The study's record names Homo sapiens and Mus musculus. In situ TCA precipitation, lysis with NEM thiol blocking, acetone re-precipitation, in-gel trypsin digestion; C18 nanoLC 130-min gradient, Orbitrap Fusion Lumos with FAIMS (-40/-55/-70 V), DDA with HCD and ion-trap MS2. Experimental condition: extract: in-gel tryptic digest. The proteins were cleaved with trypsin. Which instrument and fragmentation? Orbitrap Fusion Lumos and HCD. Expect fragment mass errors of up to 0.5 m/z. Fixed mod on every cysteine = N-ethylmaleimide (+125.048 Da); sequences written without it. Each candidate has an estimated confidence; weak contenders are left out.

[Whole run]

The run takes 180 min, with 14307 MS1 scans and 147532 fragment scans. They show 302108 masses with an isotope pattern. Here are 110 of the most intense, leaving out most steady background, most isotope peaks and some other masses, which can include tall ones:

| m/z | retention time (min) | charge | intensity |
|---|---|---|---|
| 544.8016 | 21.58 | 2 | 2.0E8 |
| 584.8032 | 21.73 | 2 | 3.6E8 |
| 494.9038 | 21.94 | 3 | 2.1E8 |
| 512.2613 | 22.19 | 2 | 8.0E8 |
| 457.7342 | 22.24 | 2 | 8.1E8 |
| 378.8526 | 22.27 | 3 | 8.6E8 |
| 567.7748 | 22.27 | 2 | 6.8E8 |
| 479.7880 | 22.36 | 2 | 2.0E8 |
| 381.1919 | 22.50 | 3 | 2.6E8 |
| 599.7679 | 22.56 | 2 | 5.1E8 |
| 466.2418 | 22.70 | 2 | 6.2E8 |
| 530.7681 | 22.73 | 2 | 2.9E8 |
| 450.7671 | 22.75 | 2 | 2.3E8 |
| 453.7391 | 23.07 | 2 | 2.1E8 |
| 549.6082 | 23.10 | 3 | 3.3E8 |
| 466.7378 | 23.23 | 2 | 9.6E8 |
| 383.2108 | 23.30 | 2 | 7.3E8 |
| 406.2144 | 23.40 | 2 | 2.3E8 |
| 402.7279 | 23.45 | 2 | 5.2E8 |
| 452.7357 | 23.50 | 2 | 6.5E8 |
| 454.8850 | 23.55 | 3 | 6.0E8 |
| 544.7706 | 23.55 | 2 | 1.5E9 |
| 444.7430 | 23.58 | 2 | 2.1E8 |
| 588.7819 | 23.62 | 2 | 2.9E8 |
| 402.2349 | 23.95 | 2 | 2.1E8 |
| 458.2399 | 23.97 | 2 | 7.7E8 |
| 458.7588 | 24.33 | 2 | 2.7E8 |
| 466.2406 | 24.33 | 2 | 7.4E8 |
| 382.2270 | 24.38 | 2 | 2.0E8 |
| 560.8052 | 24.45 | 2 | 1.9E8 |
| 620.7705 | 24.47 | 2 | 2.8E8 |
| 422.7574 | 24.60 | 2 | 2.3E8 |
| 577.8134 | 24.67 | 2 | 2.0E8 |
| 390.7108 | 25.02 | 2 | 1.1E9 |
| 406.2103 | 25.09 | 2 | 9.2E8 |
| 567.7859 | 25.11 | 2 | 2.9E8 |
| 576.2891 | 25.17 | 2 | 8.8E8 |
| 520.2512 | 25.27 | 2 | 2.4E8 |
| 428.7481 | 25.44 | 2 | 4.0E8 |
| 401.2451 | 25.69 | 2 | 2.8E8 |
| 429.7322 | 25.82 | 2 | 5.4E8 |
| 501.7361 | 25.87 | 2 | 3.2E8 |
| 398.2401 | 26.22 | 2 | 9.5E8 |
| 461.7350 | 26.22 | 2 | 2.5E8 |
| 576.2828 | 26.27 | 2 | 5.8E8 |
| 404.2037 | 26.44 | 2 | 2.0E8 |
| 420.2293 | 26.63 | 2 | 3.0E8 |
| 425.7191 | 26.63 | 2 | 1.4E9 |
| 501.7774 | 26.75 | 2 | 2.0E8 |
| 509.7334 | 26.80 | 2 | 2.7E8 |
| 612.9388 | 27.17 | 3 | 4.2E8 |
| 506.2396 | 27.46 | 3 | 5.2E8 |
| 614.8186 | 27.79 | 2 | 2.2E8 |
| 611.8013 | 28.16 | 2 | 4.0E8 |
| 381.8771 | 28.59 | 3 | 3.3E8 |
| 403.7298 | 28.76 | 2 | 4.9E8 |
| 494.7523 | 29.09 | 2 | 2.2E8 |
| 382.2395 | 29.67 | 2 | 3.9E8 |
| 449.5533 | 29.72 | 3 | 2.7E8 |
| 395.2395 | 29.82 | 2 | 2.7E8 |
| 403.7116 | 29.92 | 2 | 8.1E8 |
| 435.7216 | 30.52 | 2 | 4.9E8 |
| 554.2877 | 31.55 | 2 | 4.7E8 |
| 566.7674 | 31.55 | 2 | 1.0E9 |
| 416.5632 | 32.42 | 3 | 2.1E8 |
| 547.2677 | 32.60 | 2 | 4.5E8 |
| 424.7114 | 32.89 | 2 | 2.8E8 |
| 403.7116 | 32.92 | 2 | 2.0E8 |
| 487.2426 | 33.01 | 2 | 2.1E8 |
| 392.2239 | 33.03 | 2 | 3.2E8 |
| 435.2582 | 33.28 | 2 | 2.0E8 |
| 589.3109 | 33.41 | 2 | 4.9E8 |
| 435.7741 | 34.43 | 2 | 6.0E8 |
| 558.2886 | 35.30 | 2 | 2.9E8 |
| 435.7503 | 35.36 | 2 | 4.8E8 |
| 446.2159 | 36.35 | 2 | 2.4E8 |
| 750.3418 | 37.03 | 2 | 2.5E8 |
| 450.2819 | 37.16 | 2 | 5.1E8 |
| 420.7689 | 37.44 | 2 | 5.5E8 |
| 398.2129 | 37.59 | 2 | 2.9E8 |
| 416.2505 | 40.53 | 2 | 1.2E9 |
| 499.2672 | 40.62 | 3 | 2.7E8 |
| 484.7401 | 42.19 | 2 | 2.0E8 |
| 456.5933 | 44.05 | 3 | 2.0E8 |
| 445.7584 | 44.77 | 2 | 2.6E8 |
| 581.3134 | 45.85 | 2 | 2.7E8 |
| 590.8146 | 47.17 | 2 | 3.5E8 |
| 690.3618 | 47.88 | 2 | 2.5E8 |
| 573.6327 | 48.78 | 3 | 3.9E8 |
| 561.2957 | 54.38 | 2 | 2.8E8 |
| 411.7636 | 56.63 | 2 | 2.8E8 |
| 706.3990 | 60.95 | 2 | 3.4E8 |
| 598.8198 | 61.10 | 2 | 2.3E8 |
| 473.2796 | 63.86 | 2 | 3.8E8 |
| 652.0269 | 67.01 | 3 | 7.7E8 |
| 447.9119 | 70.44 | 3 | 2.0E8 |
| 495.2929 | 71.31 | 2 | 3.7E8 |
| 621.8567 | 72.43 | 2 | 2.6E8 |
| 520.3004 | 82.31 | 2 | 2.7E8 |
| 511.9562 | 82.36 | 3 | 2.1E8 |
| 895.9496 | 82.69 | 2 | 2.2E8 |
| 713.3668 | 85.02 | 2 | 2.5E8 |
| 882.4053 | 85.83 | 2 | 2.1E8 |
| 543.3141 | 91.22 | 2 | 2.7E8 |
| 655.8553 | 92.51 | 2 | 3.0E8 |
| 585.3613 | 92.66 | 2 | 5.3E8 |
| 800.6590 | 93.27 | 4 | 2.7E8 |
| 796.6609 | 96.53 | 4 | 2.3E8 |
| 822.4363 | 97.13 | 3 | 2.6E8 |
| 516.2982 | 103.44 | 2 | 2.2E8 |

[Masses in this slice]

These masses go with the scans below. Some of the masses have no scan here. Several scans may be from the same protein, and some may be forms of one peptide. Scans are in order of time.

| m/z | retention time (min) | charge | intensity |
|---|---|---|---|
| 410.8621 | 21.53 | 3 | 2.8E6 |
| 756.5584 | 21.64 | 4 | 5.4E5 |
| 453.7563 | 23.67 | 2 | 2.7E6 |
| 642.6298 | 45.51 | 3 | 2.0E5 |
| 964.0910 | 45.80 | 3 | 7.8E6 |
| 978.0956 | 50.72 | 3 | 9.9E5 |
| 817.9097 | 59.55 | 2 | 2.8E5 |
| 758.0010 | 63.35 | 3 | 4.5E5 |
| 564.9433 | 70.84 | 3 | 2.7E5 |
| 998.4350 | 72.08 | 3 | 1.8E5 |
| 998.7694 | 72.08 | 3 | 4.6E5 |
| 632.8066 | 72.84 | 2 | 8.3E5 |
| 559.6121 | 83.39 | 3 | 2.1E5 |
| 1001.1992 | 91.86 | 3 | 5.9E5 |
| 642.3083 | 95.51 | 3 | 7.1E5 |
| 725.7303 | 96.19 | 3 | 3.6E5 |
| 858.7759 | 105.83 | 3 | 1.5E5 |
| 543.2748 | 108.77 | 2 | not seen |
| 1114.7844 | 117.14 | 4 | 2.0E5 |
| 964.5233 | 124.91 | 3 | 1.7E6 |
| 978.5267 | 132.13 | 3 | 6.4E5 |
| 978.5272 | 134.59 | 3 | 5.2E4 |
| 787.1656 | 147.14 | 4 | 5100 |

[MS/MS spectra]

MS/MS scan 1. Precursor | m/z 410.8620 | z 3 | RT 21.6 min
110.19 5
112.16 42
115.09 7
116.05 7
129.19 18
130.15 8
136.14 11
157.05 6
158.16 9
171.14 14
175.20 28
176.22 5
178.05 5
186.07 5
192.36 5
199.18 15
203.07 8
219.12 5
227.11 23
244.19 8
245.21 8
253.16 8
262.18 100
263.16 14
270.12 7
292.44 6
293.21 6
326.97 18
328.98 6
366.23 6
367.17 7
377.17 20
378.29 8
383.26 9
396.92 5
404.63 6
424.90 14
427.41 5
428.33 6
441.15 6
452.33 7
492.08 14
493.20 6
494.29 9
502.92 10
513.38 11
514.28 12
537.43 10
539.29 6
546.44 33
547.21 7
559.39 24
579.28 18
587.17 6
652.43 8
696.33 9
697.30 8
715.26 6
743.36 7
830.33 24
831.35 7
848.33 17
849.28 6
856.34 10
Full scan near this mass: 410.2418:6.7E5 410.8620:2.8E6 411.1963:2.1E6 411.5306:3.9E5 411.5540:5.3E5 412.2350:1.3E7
Assigned peaks: y1 +R at 175.20; y2 +S at 262.18; y3 +D at 377.17; y4 +D at 492.08; y5 +S at 579.28; y8 +PGD at 848.33; y8^2 at 424.90; y9^2 +R at 502.92; y10^2 +S at 546.44; b2 +[Delta:H(2)C(2)]-IS at 227.11; b3 +R at 383.26; b6 +PGD at 652.43; b6^2 at 326.97; y2-H2O at 244.19; y8-H2O at 830.33; b3-NH3 at 366.23; a1 at 112.16; a2 at 199.18; a4 at 452.33; b5 or y10-H2O^2 at 537.43; y8 isotope at 849.28
Top hit: [Delta:H(2)C(2)]-ISRPGDSDDSR
Estimated probability: 0.90
Not ruled out: nothing close
Protein: Heterogeneous nuclear ribonucleoprotein L (HNRNPL, P14866, Homo sapiens)

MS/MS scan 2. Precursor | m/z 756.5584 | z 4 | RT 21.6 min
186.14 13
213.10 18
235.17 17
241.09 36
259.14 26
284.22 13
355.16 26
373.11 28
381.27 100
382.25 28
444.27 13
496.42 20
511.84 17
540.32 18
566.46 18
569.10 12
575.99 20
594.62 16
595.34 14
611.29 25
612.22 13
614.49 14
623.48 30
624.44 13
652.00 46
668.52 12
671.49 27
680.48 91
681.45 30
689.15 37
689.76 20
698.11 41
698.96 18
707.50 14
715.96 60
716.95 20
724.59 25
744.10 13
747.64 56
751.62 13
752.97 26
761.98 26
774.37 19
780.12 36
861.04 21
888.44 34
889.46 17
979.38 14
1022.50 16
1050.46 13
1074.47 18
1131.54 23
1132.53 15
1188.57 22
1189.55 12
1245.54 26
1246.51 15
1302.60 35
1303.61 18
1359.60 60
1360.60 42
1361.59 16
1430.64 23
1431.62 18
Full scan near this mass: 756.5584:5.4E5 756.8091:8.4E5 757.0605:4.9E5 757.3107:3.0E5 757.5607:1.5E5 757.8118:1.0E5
Assigned peaks: y2 +HK at 284.22; y3 +P at 381.27; y4 +D at 496.42; y5 +D at 611.29; y6 +Y at 774.37; y7 +N at 888.44; y9 +GE at 1074.47; y10 +G at 1131.54; y10^2 at 566.46; y11 +G at 1188.57; y12 +G at 1245.54; y12^2 at 623.48; y13 +G at 1302.60; y13^2 at 652.00; y14 +G at 1359.60; y14^2 at 680.48; y15 +A at 1430.64; y15^2 at 715.96; y17^2 +GA at 780.12; b2 +[Acetyl]-TD at 259.14; b3 +N at 373.11; b4 +A at 444.27; b17^2 at 698.11; b19^2 +AG at 761.98; b2-H2O at 241.09; b3-H2O at 355.16; b19-H2O^2 at 752.97; y3 isotope at 382.25; y5 isotope at 612.22; y7 isotope at 889.46; y10 isotope at 1132.53; y11 isotope at 1189.55; y12 isotope at 1246.51; y13 isotope at 1303.61; y14 isotope at 1360.60; y15 isotope at 1431.62
Top hit: [Acetyl]-TDNAGDQHGGGGGGGGGAGAAGGGGGGENYDDPHK
Estimated probability: 0.85
Not ruled out: anything else (prob. 0.15)
Protein: Heterogeneous nuclear ribonucleoprotein L (HNRNPL, P14866, Homo sapiens)

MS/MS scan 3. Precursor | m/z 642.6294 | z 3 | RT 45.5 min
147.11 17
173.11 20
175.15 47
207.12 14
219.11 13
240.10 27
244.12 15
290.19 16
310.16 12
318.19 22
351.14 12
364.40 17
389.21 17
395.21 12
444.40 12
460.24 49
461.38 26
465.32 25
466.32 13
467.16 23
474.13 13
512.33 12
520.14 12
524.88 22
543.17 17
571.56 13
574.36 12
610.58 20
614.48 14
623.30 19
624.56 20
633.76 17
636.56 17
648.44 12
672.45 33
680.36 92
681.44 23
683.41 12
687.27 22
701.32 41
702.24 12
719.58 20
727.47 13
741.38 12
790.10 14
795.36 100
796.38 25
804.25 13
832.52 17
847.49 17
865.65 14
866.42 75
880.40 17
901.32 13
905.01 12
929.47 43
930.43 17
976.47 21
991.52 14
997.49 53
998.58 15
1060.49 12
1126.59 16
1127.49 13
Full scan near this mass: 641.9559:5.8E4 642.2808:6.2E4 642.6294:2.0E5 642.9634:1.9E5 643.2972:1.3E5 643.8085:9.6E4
Assigned peaks: y1 +R at 175.15; y2 +D at 290.19; y3 +V at 389.21; y4 +A at 460.24; y5 +Y at 623.30; y6 +G at 680.36; y7 +D at 795.36; y8 +A at 866.42; y9 +M at 997.49; y10 +E at 1126.59; y12^2 +M[Oxidation]V at 687.27; b7 at 701.32; b7^2 at 351.14; b9 +VE at 929.47; b10 +M at 1060.49; b4-NH3 at 395.21; b9^2 or b5-H2O at 465.32; y6 isotope at 681.44; b7 isotope at 702.24; y7 isotope at 796.38; b9 isotope at 930.43; y9 isotope at 998.58; y10 isotope at 1127.49
Top hit: [Acetyl]-SKPGAAM[Oxidation]VEMADGYAVDR
Estimated probability: 0.80
Not ruled out: anything else (prob. 0.20)
Protein: Heterogeneous nuclear ribonucleoprotein L (HNRNPL, P14866, Homo sapiens), if the peptide is right

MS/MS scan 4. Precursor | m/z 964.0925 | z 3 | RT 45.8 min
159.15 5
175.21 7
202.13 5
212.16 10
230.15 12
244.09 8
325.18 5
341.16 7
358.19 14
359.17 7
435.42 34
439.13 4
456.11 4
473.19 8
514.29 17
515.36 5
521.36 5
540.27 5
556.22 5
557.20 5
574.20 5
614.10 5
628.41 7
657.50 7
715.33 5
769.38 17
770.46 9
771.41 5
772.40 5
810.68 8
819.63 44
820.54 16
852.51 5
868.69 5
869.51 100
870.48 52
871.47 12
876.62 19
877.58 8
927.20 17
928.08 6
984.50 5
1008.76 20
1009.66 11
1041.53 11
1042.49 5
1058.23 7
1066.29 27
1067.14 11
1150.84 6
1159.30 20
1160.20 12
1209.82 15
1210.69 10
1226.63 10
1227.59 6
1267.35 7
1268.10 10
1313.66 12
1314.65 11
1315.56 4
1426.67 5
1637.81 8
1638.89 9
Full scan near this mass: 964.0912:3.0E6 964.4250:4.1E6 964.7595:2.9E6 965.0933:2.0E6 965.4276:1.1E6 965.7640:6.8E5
Assigned peaks: y1 +R at 175.21; y4 +PNK at 514.29; y5 +N at 628.41; y6 +S at 715.33; y8 +PG at 869.51; y8^2 at 435.42; y9 +D at 984.50; y10 +G at 1041.53; y10^2 at 521.36; y12 +GQ at 1226.63; y13 +S at 1313.66; y13^2 at 657.50; y14 +L at 1426.67; y16 +PN at 1637.81; y16^2 at 819.63; y17^2 +N at 876.62; y18^2 +T at 927.20; y19^2 +Y at 1008.76; y20^2 +D at 1066.29; y21^2 +W at 1159.30; y22^2 +T at 1209.82; y23^2 +D at 1267.35; b2 +ND at 230.15; b3 +Q at 358.19; b4 +D at 473.19; b5 +T at 574.20; b2-H2O at 212.16; b3-NH3 at 341.16; b4-NH3 at 456.11; b5-H2O at 556.22; b5-NH3 at 557.20; a2 at 202.13; imm. W at 159.15; y4 isotope at 515.36; y8 isotope at 870.48; y10 isotope at 1042.49; y12 isotope at 1227.59; y13 isotope at 1314.65; y16 isotope at 1638.89
Top hit: NDQDTWDYTNPNLSGQGDPGSNPNKR
Estimated probability: 0.99
Not ruled out: nothing close
Protein: Heterogeneous nuclear ribonucleoprotein L (HNRNPL, P14866, Homo sapiens)

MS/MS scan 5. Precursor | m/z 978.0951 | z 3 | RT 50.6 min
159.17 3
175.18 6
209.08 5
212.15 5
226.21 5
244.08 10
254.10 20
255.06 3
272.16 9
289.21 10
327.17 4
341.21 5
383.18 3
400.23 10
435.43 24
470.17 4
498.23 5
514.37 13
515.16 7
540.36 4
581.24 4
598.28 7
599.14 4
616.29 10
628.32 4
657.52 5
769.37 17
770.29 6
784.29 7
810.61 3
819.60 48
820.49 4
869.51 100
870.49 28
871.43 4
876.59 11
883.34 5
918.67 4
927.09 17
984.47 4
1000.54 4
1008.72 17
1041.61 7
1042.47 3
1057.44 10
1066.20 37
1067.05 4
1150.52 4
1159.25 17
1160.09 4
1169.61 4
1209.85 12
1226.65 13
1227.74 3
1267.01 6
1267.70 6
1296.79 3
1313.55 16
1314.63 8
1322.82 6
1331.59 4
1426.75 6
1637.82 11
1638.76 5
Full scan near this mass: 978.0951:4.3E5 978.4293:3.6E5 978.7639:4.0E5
Compared with scan 4, the neutral mass is about 42.01 Da heavier. Recurring here: scan 4's y16^2, y17^2, y18^2, y19^2, y20^2, y21^2, y22^2 and y23^2. Moved by the same mass: that scan's b2 to 272.16, b3 to 400.23, b5 to 616.29.
Assigned peaks: y1 +R at 175.18; y4 +PNK at 514.37; y5 +N at 628.32; y8 +PGS at 869.51; y8^2 at 435.43; y9 +D at 984.47; y10 +G at 1041.61; y11 +Q at 1169.61; y12 +G at 1226.65; y13 +S at 1313.55; y13^2 at 657.52; y14 +L at 1426.75; y16 +PN at 1637.82; y16^2 at 819.60; y17^2 +N at 876.59; y18^2 +T at 927.09; y19^2 +Y at 1008.72; y20^2 +D at 1066.20; y21^2 +W at 1159.25; y22^2 +T at 1209.85; y23^2 +D at 1267.01; b2 +[Acetyl]-ND at 272.16; b3 +Q at 400.23; b5 +DT at 616.29; b2-H2O at 254.10; b3-NH3 at 383.18; b4-NH3 at 498.23; b5-H2O at 598.28; b6-H2O at 784.29; a2 at 244.08; y20-NH3^2 or y20-H2O^2 at 1057.44; imm. W at 159.17; y8 isotope at 870.49; y10 isotope at 1042.47; y12 isotope at 1227.74; y13 isotope at 1314.63; y16 isotope at 1638.76
Top hit: [Acetyl]-NDQDTWDYTNPNLSGQGDPGSNPNKR
Estimated probability: 0.65
Not ruled out: anything else (prob. 0.35)
Protein: Heterogeneous nuclear ribonucleoprotein L (HNRNPL, P14866, Homo sapiens), if the peptide is right

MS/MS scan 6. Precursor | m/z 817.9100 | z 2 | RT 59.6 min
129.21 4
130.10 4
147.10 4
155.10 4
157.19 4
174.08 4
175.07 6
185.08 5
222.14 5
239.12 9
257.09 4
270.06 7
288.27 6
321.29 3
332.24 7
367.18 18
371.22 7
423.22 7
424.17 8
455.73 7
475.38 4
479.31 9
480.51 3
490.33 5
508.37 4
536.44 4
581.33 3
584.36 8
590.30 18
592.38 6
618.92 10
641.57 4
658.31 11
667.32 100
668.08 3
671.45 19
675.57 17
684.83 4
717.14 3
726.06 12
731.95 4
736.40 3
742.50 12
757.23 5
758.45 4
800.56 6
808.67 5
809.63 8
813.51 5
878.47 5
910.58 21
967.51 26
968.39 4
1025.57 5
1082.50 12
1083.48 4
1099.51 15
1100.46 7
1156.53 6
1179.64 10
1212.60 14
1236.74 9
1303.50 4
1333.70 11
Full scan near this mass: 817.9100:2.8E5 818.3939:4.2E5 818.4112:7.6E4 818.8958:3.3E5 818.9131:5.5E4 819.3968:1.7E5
Assigned peaks: y1 +K at 147.10; y3 +GQ at 332.24; y4 +F at 479.31; y9 at 1099.51; y10 +L at 1212.60; y11^2 +H at 675.57; y12^2 +T at 726.06; b2 +AI at 185.08; b4 +TH at 423.22; b5 +L at 536.44; b8 +NNN at 878.47; b9 +F at 1025.57; b10 +M at 1156.53; b11 +F at 1303.50; y1-H2O at 129.21; y2-H2O at 257.09; y5-H2O at 592.38; y9-NH3 at 1082.50; a2 at 157.19; a5 at 508.37; y9-NH3 isotope at 1083.48; y9 isotope at 1100.46
Top hit: AITHLNNNFMFGQK
Estimated probability: 0.99
Not ruled out: nothing close
Protein: Heterogeneous nuclear ribonucleoprotein L (HNRNPL, P14866, Homo sapiens)

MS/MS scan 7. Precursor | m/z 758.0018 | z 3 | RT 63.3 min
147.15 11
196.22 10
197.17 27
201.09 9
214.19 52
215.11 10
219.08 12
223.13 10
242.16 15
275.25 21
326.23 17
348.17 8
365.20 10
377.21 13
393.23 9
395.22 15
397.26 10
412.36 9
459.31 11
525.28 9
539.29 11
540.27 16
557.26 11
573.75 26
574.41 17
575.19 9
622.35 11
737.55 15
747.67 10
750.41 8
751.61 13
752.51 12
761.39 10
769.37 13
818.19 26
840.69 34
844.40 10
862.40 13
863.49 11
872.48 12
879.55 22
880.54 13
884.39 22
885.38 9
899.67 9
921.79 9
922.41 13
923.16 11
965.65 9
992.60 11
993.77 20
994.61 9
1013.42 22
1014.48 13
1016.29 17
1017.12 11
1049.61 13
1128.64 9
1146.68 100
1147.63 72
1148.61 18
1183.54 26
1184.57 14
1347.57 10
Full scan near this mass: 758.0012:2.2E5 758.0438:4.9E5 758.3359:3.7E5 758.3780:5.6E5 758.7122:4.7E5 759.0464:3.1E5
Assigned peaks: y1 +K at 147.15; y3 +SY at 397.26; y6 +GSC at 769.37; y7 +D at 884.39; y8 +E at 1013.42; y10 +GL at 1183.54; b5 at 557.26; b11 at 1146.68; b11^2 at 573.75; b4-NH3 at 393.23; b5-H2O at 539.29; b5-NH3 at 540.27; y7 isotope at 885.38; y8 isotope at 1014.48; b11 isotope at 1147.63; y10 isotope at 1184.57
Top hit: QPAIM[Oxidation]PGQSYGLEDGSCSYK
Estimated probability: 0.90
Not ruled out: nothing close
Protein: Heterogeneous nuclear ribonucleoprotein L (HNRNPL, P14866, Homo sapiens)

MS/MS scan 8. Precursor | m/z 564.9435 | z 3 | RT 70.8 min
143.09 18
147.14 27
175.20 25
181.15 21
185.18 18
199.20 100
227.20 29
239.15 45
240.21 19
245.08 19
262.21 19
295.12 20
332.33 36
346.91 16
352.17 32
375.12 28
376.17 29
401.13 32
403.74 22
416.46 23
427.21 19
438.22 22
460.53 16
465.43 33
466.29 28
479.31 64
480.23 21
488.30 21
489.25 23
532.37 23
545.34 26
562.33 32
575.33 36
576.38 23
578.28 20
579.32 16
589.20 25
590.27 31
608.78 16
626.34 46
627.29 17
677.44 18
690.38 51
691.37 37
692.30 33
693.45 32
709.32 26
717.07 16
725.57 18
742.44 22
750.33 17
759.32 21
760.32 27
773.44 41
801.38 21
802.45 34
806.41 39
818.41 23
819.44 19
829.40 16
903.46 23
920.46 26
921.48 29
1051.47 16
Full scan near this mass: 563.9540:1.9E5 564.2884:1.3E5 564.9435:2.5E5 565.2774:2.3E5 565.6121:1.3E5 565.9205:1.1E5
Assigned peaks: y1 +K at 147.14; y3 +GQ at 332.33; y4 +F at 479.31; y5 +M[Oxidation] at 626.34; y6 +F at 773.44; b2 +[Acetyl]-AI at 227.20; b4 +TH at 465.43; b5 +L at 578.28; b6^2 +N at 346.91; b7 +N at 806.41; b7^2 at 403.74; b8 +N at 920.46; a2 at 199.20; y4 isotope at 480.23; y5 isotope at 627.29
Top hit: [Acetyl]-AITHLNNNFM[Oxidation]FGQK
Estimated probability: 0.45
Not ruled out: anything else (prob. 0.55)
Protein: Heterogeneous nuclear ribonucleoprotein L (HNRNPL, P14866, Homo sapiens), if the peptide is right

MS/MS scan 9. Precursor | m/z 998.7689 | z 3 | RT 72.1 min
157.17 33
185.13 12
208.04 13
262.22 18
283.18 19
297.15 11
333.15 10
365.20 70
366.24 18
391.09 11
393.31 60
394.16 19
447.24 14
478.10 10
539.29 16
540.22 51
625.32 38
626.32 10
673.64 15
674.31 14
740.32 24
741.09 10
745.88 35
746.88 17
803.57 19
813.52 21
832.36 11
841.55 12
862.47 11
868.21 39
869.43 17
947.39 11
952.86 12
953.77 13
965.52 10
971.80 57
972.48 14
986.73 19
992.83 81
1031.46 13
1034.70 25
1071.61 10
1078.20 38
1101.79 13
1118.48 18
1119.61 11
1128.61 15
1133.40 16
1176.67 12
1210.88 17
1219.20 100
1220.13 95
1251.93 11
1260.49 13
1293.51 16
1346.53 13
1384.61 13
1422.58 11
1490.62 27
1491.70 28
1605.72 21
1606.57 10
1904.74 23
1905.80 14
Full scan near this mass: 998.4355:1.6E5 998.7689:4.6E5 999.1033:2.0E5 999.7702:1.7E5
Assigned peaks: y2 +SR at 262.22; y3 +E at 391.09; y4 +S at 478.10; y5 +F at 625.32; y6 +D at 740.32; y8 +YK at 1031.46; y9 +S at 1118.48; y10 +C at 1346.53; y12 +GS at 1490.62; y12^2 at 745.88; y13 +D at 1605.72; y13^2 at 803.57; y14^2 +E at 868.21; y16 +GL at 1904.74; y16^2 at 952.86; y17^2 +Y at 1034.70; y18^2 +S at 1078.20; y21^2 +PGQ at 1219.20; y24^2 +AIM[Oxidation] at 1384.61; b3 +QPA at 297.15; y1-H2O at 157.17; b2-H2O at 208.04; b4-NH3 at 393.31; b5-H2O at 539.29; b5-NH3 at 540.22; b11-H2O at 1128.61; b23-NH3^2 or b23-H2O^2 at 1293.51; parent-H2O^3 at 992.83; b4-NH3 isotope at 394.16; y5 isotope at 626.32; y9 isotope at 1119.61; y12 isotope at 1491.70; y13 isotope at 1606.57; y16 isotope at 1905.80
Top hit: QPAIM[Oxidation]PGQSYGLEDGSCSYKDFSESR picked at isotope +1
Estimated probability: 0.99
Not ruled out: nothing close
Protein: Heterogeneous nuclear ribonucleoprotein L (HNRNPL, P14866, Homo sapiens)

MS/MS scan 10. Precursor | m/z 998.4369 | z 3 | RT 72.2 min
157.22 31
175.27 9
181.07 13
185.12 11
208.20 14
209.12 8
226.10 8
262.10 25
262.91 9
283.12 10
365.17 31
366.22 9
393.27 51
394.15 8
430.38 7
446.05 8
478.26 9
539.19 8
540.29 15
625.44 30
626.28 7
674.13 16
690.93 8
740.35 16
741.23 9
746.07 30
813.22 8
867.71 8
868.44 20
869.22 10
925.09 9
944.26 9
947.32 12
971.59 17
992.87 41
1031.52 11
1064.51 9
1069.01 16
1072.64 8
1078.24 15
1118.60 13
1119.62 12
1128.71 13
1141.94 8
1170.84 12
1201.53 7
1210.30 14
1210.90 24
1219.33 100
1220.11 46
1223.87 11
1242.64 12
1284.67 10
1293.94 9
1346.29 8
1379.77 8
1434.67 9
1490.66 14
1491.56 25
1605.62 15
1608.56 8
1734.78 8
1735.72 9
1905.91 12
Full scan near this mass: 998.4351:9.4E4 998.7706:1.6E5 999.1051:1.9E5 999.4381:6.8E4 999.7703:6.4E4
Against scan 7, the neutral mass is about 721.31 Da heavier. Moved by the same mass: that scan's y1 to 868.44 (y7 here), y3 to 1118.60 (y9 here), y6 to 1490.66 (y12 here), y7 to 1605.62 (y13 here), y8 to 1734.78 (y14 here).
Assigned peaks: y1 +R at 175.27; y2 +S at 262.10; y4 +SE at 478.26; y5 +F at 625.44; y6 +D at 740.35; y7 +K at 868.44; y8 +Y at 1031.52; y9 +S at 1118.60; y10^2 +C at 674.13; y12 +GS at 1490.66; y12^2 at 746.07; y13 +D at 1605.62; y14 +E at 1734.78; y14^2 at 867.71; y18^2 at 1078.24; y19^2 +Q at 1141.94; y20^2 +G at 1170.84; y21^2 +P at 1219.33; y21^3 at 813.22; b2 +QP at 226.10; y1-H2O at 157.22; y18-H2O^2 at 1069.01; b2-H2O at 208.20; b4-NH3 at 393.27; b5-H2O at 539.19; b5-NH3 at 540.29; b10-NH3 at 1072.64; b12-NH3 at 1242.64; parent-H2O^3 at 992.87; b4-NH3 isotope at 394.15; y5 isotope at 626.28; y6 isotope at 741.23; y14 isotope at 1735.72
Top hit: QPAIM[Oxidation]PGQSYGLEDGSCSYKDFSESR
Estimated probability: 0.99
Not ruled out: nothing close
Protein: Heterogeneous nuclear ribonucleoprotein L (HNRNPL, P14866, Homo sapiens)

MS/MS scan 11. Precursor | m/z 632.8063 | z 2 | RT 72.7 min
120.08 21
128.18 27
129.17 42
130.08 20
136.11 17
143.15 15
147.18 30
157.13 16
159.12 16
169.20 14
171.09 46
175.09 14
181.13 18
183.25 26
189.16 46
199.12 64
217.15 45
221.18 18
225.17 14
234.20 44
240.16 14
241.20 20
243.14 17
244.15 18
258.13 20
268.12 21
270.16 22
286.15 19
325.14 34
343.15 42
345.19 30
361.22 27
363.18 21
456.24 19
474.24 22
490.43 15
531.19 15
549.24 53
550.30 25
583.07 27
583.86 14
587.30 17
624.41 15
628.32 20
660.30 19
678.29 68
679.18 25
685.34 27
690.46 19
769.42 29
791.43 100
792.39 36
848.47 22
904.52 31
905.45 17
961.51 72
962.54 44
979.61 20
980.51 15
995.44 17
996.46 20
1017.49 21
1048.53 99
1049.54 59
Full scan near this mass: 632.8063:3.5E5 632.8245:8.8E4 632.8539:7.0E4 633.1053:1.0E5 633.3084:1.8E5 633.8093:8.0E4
Assigned peaks: y1 +K at 147.18; y2 +S at 234.20; y3 +E at 363.18; y4 +W at 549.24; y5 +E at 678.29; y6 +L at 791.43; y7 +L at 904.52; y8 +G at 961.51; y9 +S at 1048.53; b2 +[Acetyl]-SS at 217.15; b4 +SG at 361.22; b5 +L at 474.24; b6 +L at 587.30; y1-H2O at 129.17; y3-H2O at 345.19; y5-H2O at 660.30; b2-H2O at 199.12; b3-H2O at 286.15; b4-H2O at 343.15; b5-H2O at 456.24; a2 at 189.16; imm. W at 159.12; y4 isotope at 550.30; y5 isotope at 679.18; y6 isotope at 792.39; y7 isotope at 905.45; y8 isotope at 962.54; y9 isotope at 1049.54
Top hit: [Acetyl]-SSSGLLEWESK
Estimated probability: 0.75
Not ruled out: anything else (prob. 0.25)
Protein: Heterogeneous nuclear ribonucleoprotein L (HNRNPL, P14866, Homo sapiens), if the peptide is right

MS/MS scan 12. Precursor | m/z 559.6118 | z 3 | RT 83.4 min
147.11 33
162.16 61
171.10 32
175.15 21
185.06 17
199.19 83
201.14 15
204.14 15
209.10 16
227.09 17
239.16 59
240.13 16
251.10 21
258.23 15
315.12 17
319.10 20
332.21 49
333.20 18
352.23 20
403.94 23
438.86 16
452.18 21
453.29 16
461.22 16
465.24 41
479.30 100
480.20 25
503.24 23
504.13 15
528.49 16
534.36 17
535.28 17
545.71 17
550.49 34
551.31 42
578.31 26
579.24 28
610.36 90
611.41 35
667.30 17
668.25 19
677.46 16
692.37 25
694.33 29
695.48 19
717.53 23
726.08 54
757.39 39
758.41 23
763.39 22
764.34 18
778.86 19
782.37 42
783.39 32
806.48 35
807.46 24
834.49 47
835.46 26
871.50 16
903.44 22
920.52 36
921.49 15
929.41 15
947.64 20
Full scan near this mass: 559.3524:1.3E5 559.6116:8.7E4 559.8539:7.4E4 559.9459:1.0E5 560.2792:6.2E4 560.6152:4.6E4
Against scan 6, this peptide measures about 42.01 Da heavier. Shared peaks include scan 6's y1, y3, y4 and y12^2. Moved by the same mass: that scan's b2 to 227.09, b4 to 465.24, b5 to 578.31, b8 to 920.52.
Assigned peaks: y1 +K at 147.11; y3 +GQ at 332.21; y4 +F at 479.30; y5 +M at 610.36; y6 +F at 757.39; y7 +N at 871.50; y9^2 +NN at 550.49; y12^2 +THL at 726.08; y13^2 +I at 782.37; b2 +[Acetyl]-AI at 227.09; b4 +TH at 465.24; b5 +L at 578.31; b6 +N at 692.37; b7 +N at 806.48; b7^2 at 403.94; b8 +N at 920.52; b9^2 +F at 534.36; b2-H2O at 209.10; a2 at 199.19; y4-H2O or b8^2 at 461.22; y4 isotope at 480.20; y5 isotope at 611.41; y6 isotope at 758.41; b8 isotope at 921.49
Top hit: [Acetyl]-AITHLNNNFMFGQK
Estimated probability: 0.70
Not ruled out: anything else (prob. 0.30)
Protein: Heterogeneous nuclear ribonucleoprotein L (HNRNPL, P14866, Homo sapiens), if the peptide is right

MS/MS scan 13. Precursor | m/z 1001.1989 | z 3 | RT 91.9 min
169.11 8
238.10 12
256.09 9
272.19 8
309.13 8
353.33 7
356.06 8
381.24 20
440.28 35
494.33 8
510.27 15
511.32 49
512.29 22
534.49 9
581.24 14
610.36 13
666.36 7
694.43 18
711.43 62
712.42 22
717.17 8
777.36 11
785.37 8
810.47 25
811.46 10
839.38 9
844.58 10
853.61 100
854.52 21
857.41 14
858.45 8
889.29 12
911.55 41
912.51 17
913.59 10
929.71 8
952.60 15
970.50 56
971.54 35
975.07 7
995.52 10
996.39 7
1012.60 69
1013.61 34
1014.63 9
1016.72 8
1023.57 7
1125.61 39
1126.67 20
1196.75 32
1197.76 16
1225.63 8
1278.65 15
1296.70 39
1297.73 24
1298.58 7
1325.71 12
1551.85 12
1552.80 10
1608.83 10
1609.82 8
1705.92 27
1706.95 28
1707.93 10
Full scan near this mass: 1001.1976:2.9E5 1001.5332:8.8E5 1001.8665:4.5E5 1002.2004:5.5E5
Assigned peaks: y2 +PR at 272.19; y4 +PA at 440.28; y5 +A at 511.32; y6 +V at 610.36; y7 +T at 711.43; y8 +V at 810.47; y9 +T at 911.55; y10 +T at 1012.60; y11 +L at 1125.61; y12 +A at 1196.75; y13 +E at 1325.71; y15 +PE at 1551.85; y16 +G at 1608.83; y17 +P at 1705.92; y17^2 at 853.61; y18^2 +A at 889.29; y21^2 +PAS at 1016.72; b9 at 857.41; b10 +L at 970.50; b11^2 +P at 534.49; b13 +AS at 1225.63; b14 +A at 1296.70; y5-NH3 at 494.33; y7-NH3 at 694.43; y17-H2O^2 at 844.58; b3-H2O at 256.09; b10-H2O at 952.60; b14-H2O at 1278.65; b16-H2O^2 at 717.17; b9-H2O or b18^2 at 839.38; y5 isotope at 512.29; y7 isotope at 712.42; y8 isotope at 811.46; b9 isotope at 858.45; y9 isotope at 912.51; b10 isotope at 971.54; y10 isotope at 1013.61; y11 isotope at 1126.67; y12 isotope at 1197.76; b14 isotope at 1297.73; y15 isotope at 1552.80; y16 isotope at 1609.82; y17 isotope at 1706.95
Top hit: GSEGKPSLTLPASAPGPEEALTTVTVAPAPR
Estimated probability: 0.99
Not ruled out: nothing close
Protein: Protein PRRC2A (PRRC2A, P48634, Homo sapiens)

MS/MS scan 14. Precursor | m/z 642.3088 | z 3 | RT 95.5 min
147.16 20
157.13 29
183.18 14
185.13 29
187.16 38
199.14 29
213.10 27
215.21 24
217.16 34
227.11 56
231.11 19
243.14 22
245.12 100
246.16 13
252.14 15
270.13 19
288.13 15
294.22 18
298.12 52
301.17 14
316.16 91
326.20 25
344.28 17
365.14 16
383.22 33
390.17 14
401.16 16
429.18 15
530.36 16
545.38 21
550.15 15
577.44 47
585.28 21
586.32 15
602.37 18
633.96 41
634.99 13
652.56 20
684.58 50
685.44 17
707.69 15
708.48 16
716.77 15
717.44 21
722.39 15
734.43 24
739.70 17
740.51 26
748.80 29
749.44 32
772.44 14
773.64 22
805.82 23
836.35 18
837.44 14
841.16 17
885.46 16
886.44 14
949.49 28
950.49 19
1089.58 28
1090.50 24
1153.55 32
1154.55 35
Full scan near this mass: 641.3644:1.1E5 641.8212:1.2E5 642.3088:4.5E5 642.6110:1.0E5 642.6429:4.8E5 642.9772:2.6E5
Assigned peaks: y1 +K at 147.16; y2 +M[Oxidation] at 294.22; y4 +YQ at 585.28; y5 +H at 722.39; y6 +N at 836.35; y7 +L at 949.49; y9 +GF at 1153.55; y9^2 at 577.44; y10^2 +L at 633.96; y11^2 +T at 684.58; y12^2 +E at 748.80; y14^2 +AL at 841.16; b2 +[Acetyl]-SD at 245.12; b3 +A at 316.16; b4 +L at 429.18; b7 +ETL at 772.44; b10 +GFL at 1089.58; b10^2 at 545.38; b11^2 +N at 602.37; b2-H2O at 227.11; b3-H2O at 298.12; a2 at 217.16; a3 at 288.13; y7 isotope at 950.49; b10 isotope at 1090.50
Top hit: [Acetyl]-SDALETLGFLNHYQM[Oxidation]K
Estimated probability: 0.85
Not ruled out: anything else (prob. 0.15)
Protein: Heterogeneous nuclear ribonucleoprotein L (HNRNPL, P14866, Homo sapiens)

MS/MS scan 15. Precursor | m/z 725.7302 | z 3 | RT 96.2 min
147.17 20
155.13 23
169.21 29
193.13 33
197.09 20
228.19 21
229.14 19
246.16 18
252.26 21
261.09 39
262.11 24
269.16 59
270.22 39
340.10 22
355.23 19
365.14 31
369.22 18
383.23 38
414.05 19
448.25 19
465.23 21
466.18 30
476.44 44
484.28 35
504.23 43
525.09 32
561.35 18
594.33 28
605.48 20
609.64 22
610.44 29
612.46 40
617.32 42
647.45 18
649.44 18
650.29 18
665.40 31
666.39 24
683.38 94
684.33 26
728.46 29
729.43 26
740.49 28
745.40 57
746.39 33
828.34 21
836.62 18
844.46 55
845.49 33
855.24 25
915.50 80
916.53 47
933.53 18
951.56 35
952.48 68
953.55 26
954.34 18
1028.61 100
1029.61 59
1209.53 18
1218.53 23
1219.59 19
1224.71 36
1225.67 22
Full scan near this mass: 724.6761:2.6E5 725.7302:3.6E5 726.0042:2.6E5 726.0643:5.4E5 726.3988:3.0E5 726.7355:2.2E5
Assigned peaks: y1 +K at 147.17; y2 +D at 262.11; y4 +NQ at 504.23; y5 +I at 617.32; y6 +Q at 745.40; y7 +V at 844.46; y8 +A at 915.50; y9 +L at 1028.61; y11 +PV at 1224.71; b4 at 383.23; b5 +T at 484.28; b6 +Q at 612.46; b7 +A at 683.38; b10 +PGN at 951.56; b10^2 at 476.44; b11^2 +P at 525.09; b17^2 at 836.62; y6-NH3 at 728.46; b6-H2O at 594.33; b7-H2O at 665.40; b10-H2O at 933.53; a4 at 355.23; b7 isotope at 684.33; y6 isotope at 746.39; y7 isotope at 845.49; y8 isotope at 916.53; y9 isotope at 1029.61; y11 isotope at 1225.67
Top hit: [Acetyl]-LGGLTQAPGNPVLAVQINQDK
Estimated probability: 0.70
Not ruled out: anything else (prob. 0.30)
Protein: Splicing factor U2AF 65 kDa subunit (U2AF2, P26368, Homo sapiens), if the peptide is right

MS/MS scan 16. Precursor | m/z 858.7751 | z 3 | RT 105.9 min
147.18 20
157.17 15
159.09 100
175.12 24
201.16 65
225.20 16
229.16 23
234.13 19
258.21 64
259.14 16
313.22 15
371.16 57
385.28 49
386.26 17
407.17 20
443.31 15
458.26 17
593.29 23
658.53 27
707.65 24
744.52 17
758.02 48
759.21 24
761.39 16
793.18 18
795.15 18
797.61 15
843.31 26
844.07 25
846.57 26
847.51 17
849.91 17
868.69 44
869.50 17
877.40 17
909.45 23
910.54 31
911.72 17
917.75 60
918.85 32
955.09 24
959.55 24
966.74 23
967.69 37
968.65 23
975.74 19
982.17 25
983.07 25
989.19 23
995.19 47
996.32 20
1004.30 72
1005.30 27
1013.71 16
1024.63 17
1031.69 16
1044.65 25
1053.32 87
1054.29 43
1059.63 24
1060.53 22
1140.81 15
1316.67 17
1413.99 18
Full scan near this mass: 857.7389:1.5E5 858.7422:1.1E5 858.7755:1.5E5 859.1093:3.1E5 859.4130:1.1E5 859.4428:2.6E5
Assigned peaks: y1 +R at 175.12; y3 +PL at 385.28; y11 at 1316.67; y12^2 +P at 707.65; y13^2 +T at 758.02; y16^2 +FTA at 917.75; y18^2 +DV at 1024.63; y19^2 +G at 1053.32; y21^3 +WV at 797.61; b3 +LAW at 371.16; y14-H3PO4^2 at 744.52; y15-H3PO4^2 at 795.15; y16-H3PO4^2 at 868.69; y18-H3PO4^2 at 975.74; y19-H3PO4^2 at 1004.30; a2 or y1-H2O at 157.17; imm. W at 159.09; y3 isotope at 386.26
Top hit: LAWVGDVFTATPAEPRPLTS[Phospho]PLR
Estimated probability: 0.90
Not ruled out: nothing close
Protein: Protein PRRC2A (PRRC2A, P48634, Homo sapiens)

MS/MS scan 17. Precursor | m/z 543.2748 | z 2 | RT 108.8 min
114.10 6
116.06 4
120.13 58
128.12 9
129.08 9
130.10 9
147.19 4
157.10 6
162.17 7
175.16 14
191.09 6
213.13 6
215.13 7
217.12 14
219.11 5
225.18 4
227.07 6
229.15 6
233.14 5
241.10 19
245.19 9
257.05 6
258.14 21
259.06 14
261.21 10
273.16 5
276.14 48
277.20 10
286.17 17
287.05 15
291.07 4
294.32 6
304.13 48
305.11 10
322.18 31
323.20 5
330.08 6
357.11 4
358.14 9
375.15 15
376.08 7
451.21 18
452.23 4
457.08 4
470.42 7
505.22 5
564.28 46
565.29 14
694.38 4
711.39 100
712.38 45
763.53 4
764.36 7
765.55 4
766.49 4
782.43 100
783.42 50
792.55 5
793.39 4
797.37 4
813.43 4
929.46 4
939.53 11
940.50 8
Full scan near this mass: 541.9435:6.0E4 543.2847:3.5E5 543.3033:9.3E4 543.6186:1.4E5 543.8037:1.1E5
Assigned peaks: y1 +R at 175.16; y2 +F at 322.18; y3 +E at 451.21; y4 +L at 564.28; y5 +F at 711.39; y6 +A at 782.43; y7 +F at 929.46; b2 +[Acetyl]-NF at 304.13; b3 +A at 375.15; y5-NH3 at 694.38; b2-H2O at 286.17; b3-H2O at 357.11; b3-NH3 at 358.14; b4-NH3 at 505.22; a1 at 129.08; a2 at 276.14; imm. F at 120.13; y3 isotope at 452.23; y4 isotope at 565.29; y5 isotope at 712.38; y6 isotope at 783.42
Top hit: [Acetyl]-NFAFLEFR
Estimated probability: 0.50
Not ruled out: anything else (prob. 0.50)
Protein: Splicing factor U2AF 65 kDa subunit (U2AF2, P26368, Homo sapiens), if the peptide is right

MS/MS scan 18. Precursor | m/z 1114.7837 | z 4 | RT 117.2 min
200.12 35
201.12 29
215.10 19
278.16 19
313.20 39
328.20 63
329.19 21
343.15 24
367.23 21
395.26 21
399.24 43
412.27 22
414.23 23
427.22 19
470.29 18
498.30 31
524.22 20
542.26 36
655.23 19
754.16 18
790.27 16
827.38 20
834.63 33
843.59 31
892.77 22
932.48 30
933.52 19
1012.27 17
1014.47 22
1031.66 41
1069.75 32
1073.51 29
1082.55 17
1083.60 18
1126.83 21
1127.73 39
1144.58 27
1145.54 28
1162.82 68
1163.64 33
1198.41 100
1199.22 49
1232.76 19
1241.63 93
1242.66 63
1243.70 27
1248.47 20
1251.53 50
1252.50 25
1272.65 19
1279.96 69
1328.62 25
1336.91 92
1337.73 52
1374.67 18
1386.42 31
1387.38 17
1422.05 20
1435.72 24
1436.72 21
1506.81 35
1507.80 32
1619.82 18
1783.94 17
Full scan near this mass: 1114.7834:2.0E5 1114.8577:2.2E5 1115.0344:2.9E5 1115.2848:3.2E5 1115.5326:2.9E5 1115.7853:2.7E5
Assigned peaks: y7 at 827.38; y7^2 at 414.23; y9 +FV at 1073.51; y11 +PA at 1241.63; y13 +GH at 1435.72; y14 +A at 1506.81; y14^2 at 754.16; y15 +I at 1619.82; y19^2 at 1069.75; y21^2 +AD at 1162.82; y22^2 +A at 1198.41; y23^2 +Y at 1279.96; y24^2 +N at 1336.91; y25^2 +V at 1386.42; y26^2 +A at 1422.05; b2 +QA at 200.12; b3 +L at 313.20; b4 +V at 412.27; b8 at 932.48; b12 at 1272.65; b15^2 +CNA at 843.59; b4-NH3 at 395.26; b5-NH3 at 524.22; b9-NH3 at 1014.47; b9 or b18^2 at 1031.66; y10 or b10 at 1144.58; b8 isotope at 933.52; y11 isotope at 1242.66; y13 isotope at 1436.72; y14 isotope at 1507.80
Top hit: QALVEFEDVLGACNAVNYAADNQIYIAGHPAFVNYSTSQK
Estimated probability: 0.98
Not ruled out: nothing close
Protein: Heterogeneous nuclear ribonucleoprotein L (HNRNPL, P14866, Homo sapiens)

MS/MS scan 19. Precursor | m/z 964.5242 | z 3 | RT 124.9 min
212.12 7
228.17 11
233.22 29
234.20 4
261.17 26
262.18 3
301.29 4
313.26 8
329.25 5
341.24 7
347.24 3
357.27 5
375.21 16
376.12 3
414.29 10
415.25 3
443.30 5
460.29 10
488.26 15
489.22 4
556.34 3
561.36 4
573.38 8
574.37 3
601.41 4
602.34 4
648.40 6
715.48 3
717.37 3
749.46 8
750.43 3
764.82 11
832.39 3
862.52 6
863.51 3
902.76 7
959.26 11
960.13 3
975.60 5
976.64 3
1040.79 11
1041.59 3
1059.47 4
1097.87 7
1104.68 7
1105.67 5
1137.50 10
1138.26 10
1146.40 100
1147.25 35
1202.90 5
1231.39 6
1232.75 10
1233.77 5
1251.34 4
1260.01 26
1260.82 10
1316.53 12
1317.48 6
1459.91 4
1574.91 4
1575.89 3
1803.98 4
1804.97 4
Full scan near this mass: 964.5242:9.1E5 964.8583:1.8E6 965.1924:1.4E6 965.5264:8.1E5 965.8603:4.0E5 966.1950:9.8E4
Assigned peaks: y3 +PLK at 357.27; y4 +G at 414.29; y5 +F at 561.36; y6 +S at 648.40; y7 +T at 749.46; y7^2 at 375.21; y8 +L at 862.52; y10 +EL at 1104.68; y11 +K at 1232.75; y13 +QV at 1459.91; y14 +D at 1574.91; y16 +ND at 1803.98; y16^2 at 902.76; y18^2 +YL at 1040.79; y19^2 +N at 1097.87; y20^2 +P at 1146.40; y20^3 at 764.82; y21^2 +L at 1202.90; y23^2 +GG at 1260.01; b2 +LF at 261.17; b5 +IGG at 488.26; b6 +L at 601.41; a2 at 233.22; a5 at 460.29; a6 at 573.38; y17^2 or b17^2 at 959.26; y20-H2O^2 or y20-NH3^2 at 1137.50; y24^2 or b24^2 at 1316.53; y4 isotope at 415.25; b5 isotope at 489.22; y7 isotope at 750.43; y8 isotope at 863.51; y10 isotope at 1105.67; y11 isotope at 1233.77; y14 isotope at 1575.89; y16 isotope at 1804.97
Top hit: LFIGGLPNYLNDDQVKELLTSFGPLK
Estimated probability: 0.99
Not ruled out: nothing close
Protein: Splicing factor U2AF 65 kDa subunit (U2AF2, P26368, Homo sapiens)

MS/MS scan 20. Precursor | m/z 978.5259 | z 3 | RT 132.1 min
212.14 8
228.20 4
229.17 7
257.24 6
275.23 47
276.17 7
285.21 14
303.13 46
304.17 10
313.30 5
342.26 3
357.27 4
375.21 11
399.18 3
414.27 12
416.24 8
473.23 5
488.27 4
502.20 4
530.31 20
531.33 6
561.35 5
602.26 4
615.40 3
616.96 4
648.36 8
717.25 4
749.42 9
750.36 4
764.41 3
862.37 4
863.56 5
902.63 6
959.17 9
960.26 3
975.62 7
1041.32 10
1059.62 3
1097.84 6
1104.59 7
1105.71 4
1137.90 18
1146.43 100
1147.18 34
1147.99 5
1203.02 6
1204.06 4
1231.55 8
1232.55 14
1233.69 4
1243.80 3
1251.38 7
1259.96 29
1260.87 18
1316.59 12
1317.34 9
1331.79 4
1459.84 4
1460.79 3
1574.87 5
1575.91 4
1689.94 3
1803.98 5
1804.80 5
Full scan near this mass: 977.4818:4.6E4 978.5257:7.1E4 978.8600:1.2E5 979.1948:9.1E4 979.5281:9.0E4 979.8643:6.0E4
Against scan 19, the neutral mass is about 42.01 Da heavier. Shared peaks include that scan's y11, y13, y14, y16, y16^2, y19^2, y20^2 and y23^2. Shifted by that mass: that scan's b2 to 303.13, b5 to 530.31.
Assigned peaks: y3 +PLK at 357.27; y4 +G at 414.27; y5 +F at 561.35; y6 +S at 648.36; y7 +T at 749.42; y7^2 at 375.21; y8 +L at 862.37; y9 +L at 975.62; y9^2 at 488.27; y10 +E at 1104.59; y11 +K at 1232.55; y11^2 at 616.96; y12 +V at 1331.79; y13 +Q at 1459.84; y14 +D at 1574.87; y15 +D at 1689.94; y16 +N at 1803.98; y16^2 at 902.63; y17^2 +L at 959.17; y19^2 +NY at 1097.84; y20^2 +P at 1146.43; y23^2 +GGL at 1259.96; y24^2 +I at 1316.59; b2 +[Acetyl]-LF at 303.13; b3 +I at 416.24; b4 +G at 473.23; b5 +G at 530.31; b2-H2O at 285.21; a2 at 275.23; a6 at 615.40; b5 isotope at 531.33; y7 isotope at 750.36; y10 isotope at 1105.71; y11 isotope at 1233.69; y13 isotope at 1460.79; y14 isotope at 1575.91; y16 isotope at 1804.80
Top hit: [Acetyl]-LFIGGLPNYLNDDQVKELLTSFGPLK
Estimated probability: 0.85
Not ruled out: anything else (prob. 0.15)
Protein: Splicing factor U2AF 65 kDa subunit (U2AF2, P26368, Homo sapiens)

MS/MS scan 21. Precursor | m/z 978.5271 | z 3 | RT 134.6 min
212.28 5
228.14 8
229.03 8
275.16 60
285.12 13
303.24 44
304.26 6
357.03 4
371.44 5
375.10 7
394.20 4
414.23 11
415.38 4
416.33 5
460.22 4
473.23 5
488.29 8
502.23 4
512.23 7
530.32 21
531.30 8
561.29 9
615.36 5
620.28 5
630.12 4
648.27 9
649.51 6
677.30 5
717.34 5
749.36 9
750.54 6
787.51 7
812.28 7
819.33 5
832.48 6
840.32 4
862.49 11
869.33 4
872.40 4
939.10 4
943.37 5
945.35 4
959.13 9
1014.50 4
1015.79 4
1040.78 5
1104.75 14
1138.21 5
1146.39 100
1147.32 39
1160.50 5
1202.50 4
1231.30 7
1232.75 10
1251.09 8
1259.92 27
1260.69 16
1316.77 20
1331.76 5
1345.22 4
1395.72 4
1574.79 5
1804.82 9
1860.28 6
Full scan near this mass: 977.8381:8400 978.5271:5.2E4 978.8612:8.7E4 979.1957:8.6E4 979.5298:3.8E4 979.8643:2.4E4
Same precursor as scan 20, but 2 min later. Recurring here: scan 20's y9^2, y10, y11, y12, y14, y17^2, y20^2 and y23^2.
Assigned peaks: y4 at 414.23; y5 +F at 561.29; y6 +S at 648.27; y7 +T at 749.36; y8 +L at 862.49; y9^2 +L at 488.29; y10 +E at 1104.75; y11 +K at 1232.75; y12 +V at 1331.76; y14 +DQ at 1574.79; y17^2 +LND at 959.13; y18^2 +Y at 1040.78; y20^2 +PN at 1146.39; y21^2 +L at 1202.50; y22^2 +G at 1231.30; y23^2 +G at 1259.92; b2 +[Acetyl]-LF at 303.24; b3 +I at 416.33; b4 +G at 473.23; b5 +G at 530.32; b2-H2O at 285.12; b5-H2O at 512.23; a2 at 275.16; a6 at 615.36; y4 isotope at 415.38; b5 isotope at 531.30
Top hit: [Acetyl]-LFIGGLPNYLNDDQVKELLTSFGPLK
Estimated probability: 0.85
Not ruled out: anything else (prob. 0.15)
Protein: Splicing factor U2AF 65 kDa subunit (U2AF2, P26368, Homo sapiens)

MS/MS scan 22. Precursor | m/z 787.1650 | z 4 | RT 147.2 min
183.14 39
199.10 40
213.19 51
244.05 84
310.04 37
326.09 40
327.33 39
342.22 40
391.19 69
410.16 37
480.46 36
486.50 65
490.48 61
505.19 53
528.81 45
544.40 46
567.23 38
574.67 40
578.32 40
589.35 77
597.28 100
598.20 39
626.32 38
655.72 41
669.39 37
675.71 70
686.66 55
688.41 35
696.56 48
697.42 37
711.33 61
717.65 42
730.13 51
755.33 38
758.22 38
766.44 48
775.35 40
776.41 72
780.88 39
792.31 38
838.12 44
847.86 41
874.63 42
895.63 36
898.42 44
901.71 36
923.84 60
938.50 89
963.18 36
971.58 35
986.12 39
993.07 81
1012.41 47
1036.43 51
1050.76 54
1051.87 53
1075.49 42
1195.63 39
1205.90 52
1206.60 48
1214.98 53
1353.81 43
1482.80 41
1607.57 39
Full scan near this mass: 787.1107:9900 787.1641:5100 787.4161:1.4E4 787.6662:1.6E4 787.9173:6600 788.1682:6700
Assigned peaks: y2 +PK at 244.05; y3 +M[Oxidation] at 391.19; y4 +V at 490.48; y5 +V at 589.35; y6 +V at 688.41; y8 +SY at 938.50; y11 +GPI at 1205.90; b2 +[Acetyl]-GL at 213.19; b3 +I at 326.09; b6 +DGV at 597.28; b7 +V at 696.56; b6 isotope at 598.20
Top hit: [Acetyl]-GLIDGVVEADLVEALQEFGPISYVVVM[Oxidation]PK
Estimated probability: 0.40
Not ruled out: anything else (prob. 0.60)
Protein: Heterogeneous nuclear ribonucleoprotein L (HNRNPL, P14866, Homo sapiens), if the peptide is right

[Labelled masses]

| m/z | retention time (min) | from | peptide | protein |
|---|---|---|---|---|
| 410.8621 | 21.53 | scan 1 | [Delta:H(2)C(2)]-ISRPGDSDDSR | HNRNPL |
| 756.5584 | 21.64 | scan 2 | [Acetyl]-TDNAGDQHGGGGGGGGGAGAAGGGGGGENYDDPHK | HNRNPL |
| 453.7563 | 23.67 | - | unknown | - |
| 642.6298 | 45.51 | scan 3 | [Acetyl]-SKPGAAM[Oxidation]VEMADGYAVDR (uncertain) | HNRNPL, if the peptide is right |
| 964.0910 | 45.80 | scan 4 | NDQDTWDYTNPNLSGQGDPGSNPNKR | HNRNPL |
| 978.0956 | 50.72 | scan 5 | [Acetyl]-NDQDTWDYTNPNLSGQGDPGSNPNKR (uncertain) | HNRNPL, if the peptide is right |
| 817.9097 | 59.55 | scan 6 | AITHLNNNFMFGQK | HNRNPL |
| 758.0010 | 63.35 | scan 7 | QPAIM[Oxidation]PGQSYGLEDGSCSYK | HNRNPL |
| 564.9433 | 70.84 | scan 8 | [Acetyl]-AITHLNNNFM[Oxidation]FGQK (only a guess) | HNRNPL, if the peptide is right |
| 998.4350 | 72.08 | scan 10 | QPAIM[Oxidation]PGQSYGLEDGSCSYKDFSESR | HNRNPL |
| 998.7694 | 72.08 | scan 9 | QPAIM[Oxidation]PGQSYGLEDGSCSYKDFSESR picked at isotope +1 | HNRNPL |
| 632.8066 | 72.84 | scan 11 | [Acetyl]-SSSGLLEWESK (uncertain) | HNRNPL, if the peptide is right |
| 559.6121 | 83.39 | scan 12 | [Acetyl]-AITHLNNNFMFGQK (uncertain) | HNRNPL, if the peptide is right |
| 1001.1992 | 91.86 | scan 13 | GSEGKPSLTLPASAPGPEEALTTVTVAPAPR | PRRC2A |
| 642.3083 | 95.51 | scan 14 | [Acetyl]-SDALETLGFLNHYQM[Oxidation]K | HNRNPL |
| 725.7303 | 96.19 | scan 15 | [Acetyl]-LGGLTQAPGNPVLAVQINQDK (uncertain) | U2AF2, if the peptide is right |
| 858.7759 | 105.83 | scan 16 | LAWVGDVFTATPAEPRPLTS[Phospho]PLR | PRRC2A |
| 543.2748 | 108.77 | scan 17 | [Acetyl]-NFAFLEFR (uncertain) | U2AF2, if the peptide is right |
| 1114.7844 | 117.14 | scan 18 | QALVEFEDVLGACNAVNYAADNQIYIAGHPAFVNYSTSQK | HNRNPL |
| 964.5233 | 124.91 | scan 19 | LFIGGLPNYLNDDQVKELLTSFGPLK | U2AF2 |
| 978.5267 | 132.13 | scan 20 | [Acetyl]-LFIGGLPNYLNDDQVKELLTSFGPLK | U2AF2 |
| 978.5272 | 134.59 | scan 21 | [Acetyl]-LFIGGLPNYLNDDQVKELLTSFGPLK | U2AF2 |
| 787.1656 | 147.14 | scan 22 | [Acetyl]-GLIDGVVEADLVEALQEFGPISYVVVM[Oxidation]PK (only a guess) | HNRNPL, if the peptide is right |

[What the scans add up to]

- Scans 1, 2, 4, 6, 7, 9, 10, 14 and 18: 8 peptides of Heterogeneous nuclear ribonucleoprotein L (HNRNPL, P14866, Homo sapiens). These scans cover residues 63-97, 139-189, 278-303, 435-448, 456-481 and 553-568 of its 589 residues. Scans 3, 5, 8, 11, 12 and 22 may belong here too.
- Scans 13 and 16: 2 peptides of Protein PRRC2A (PRRC2A, P48634, Homo sapiens). These scans cover residues 789-811 and 1270-1300 of its 2157 residues.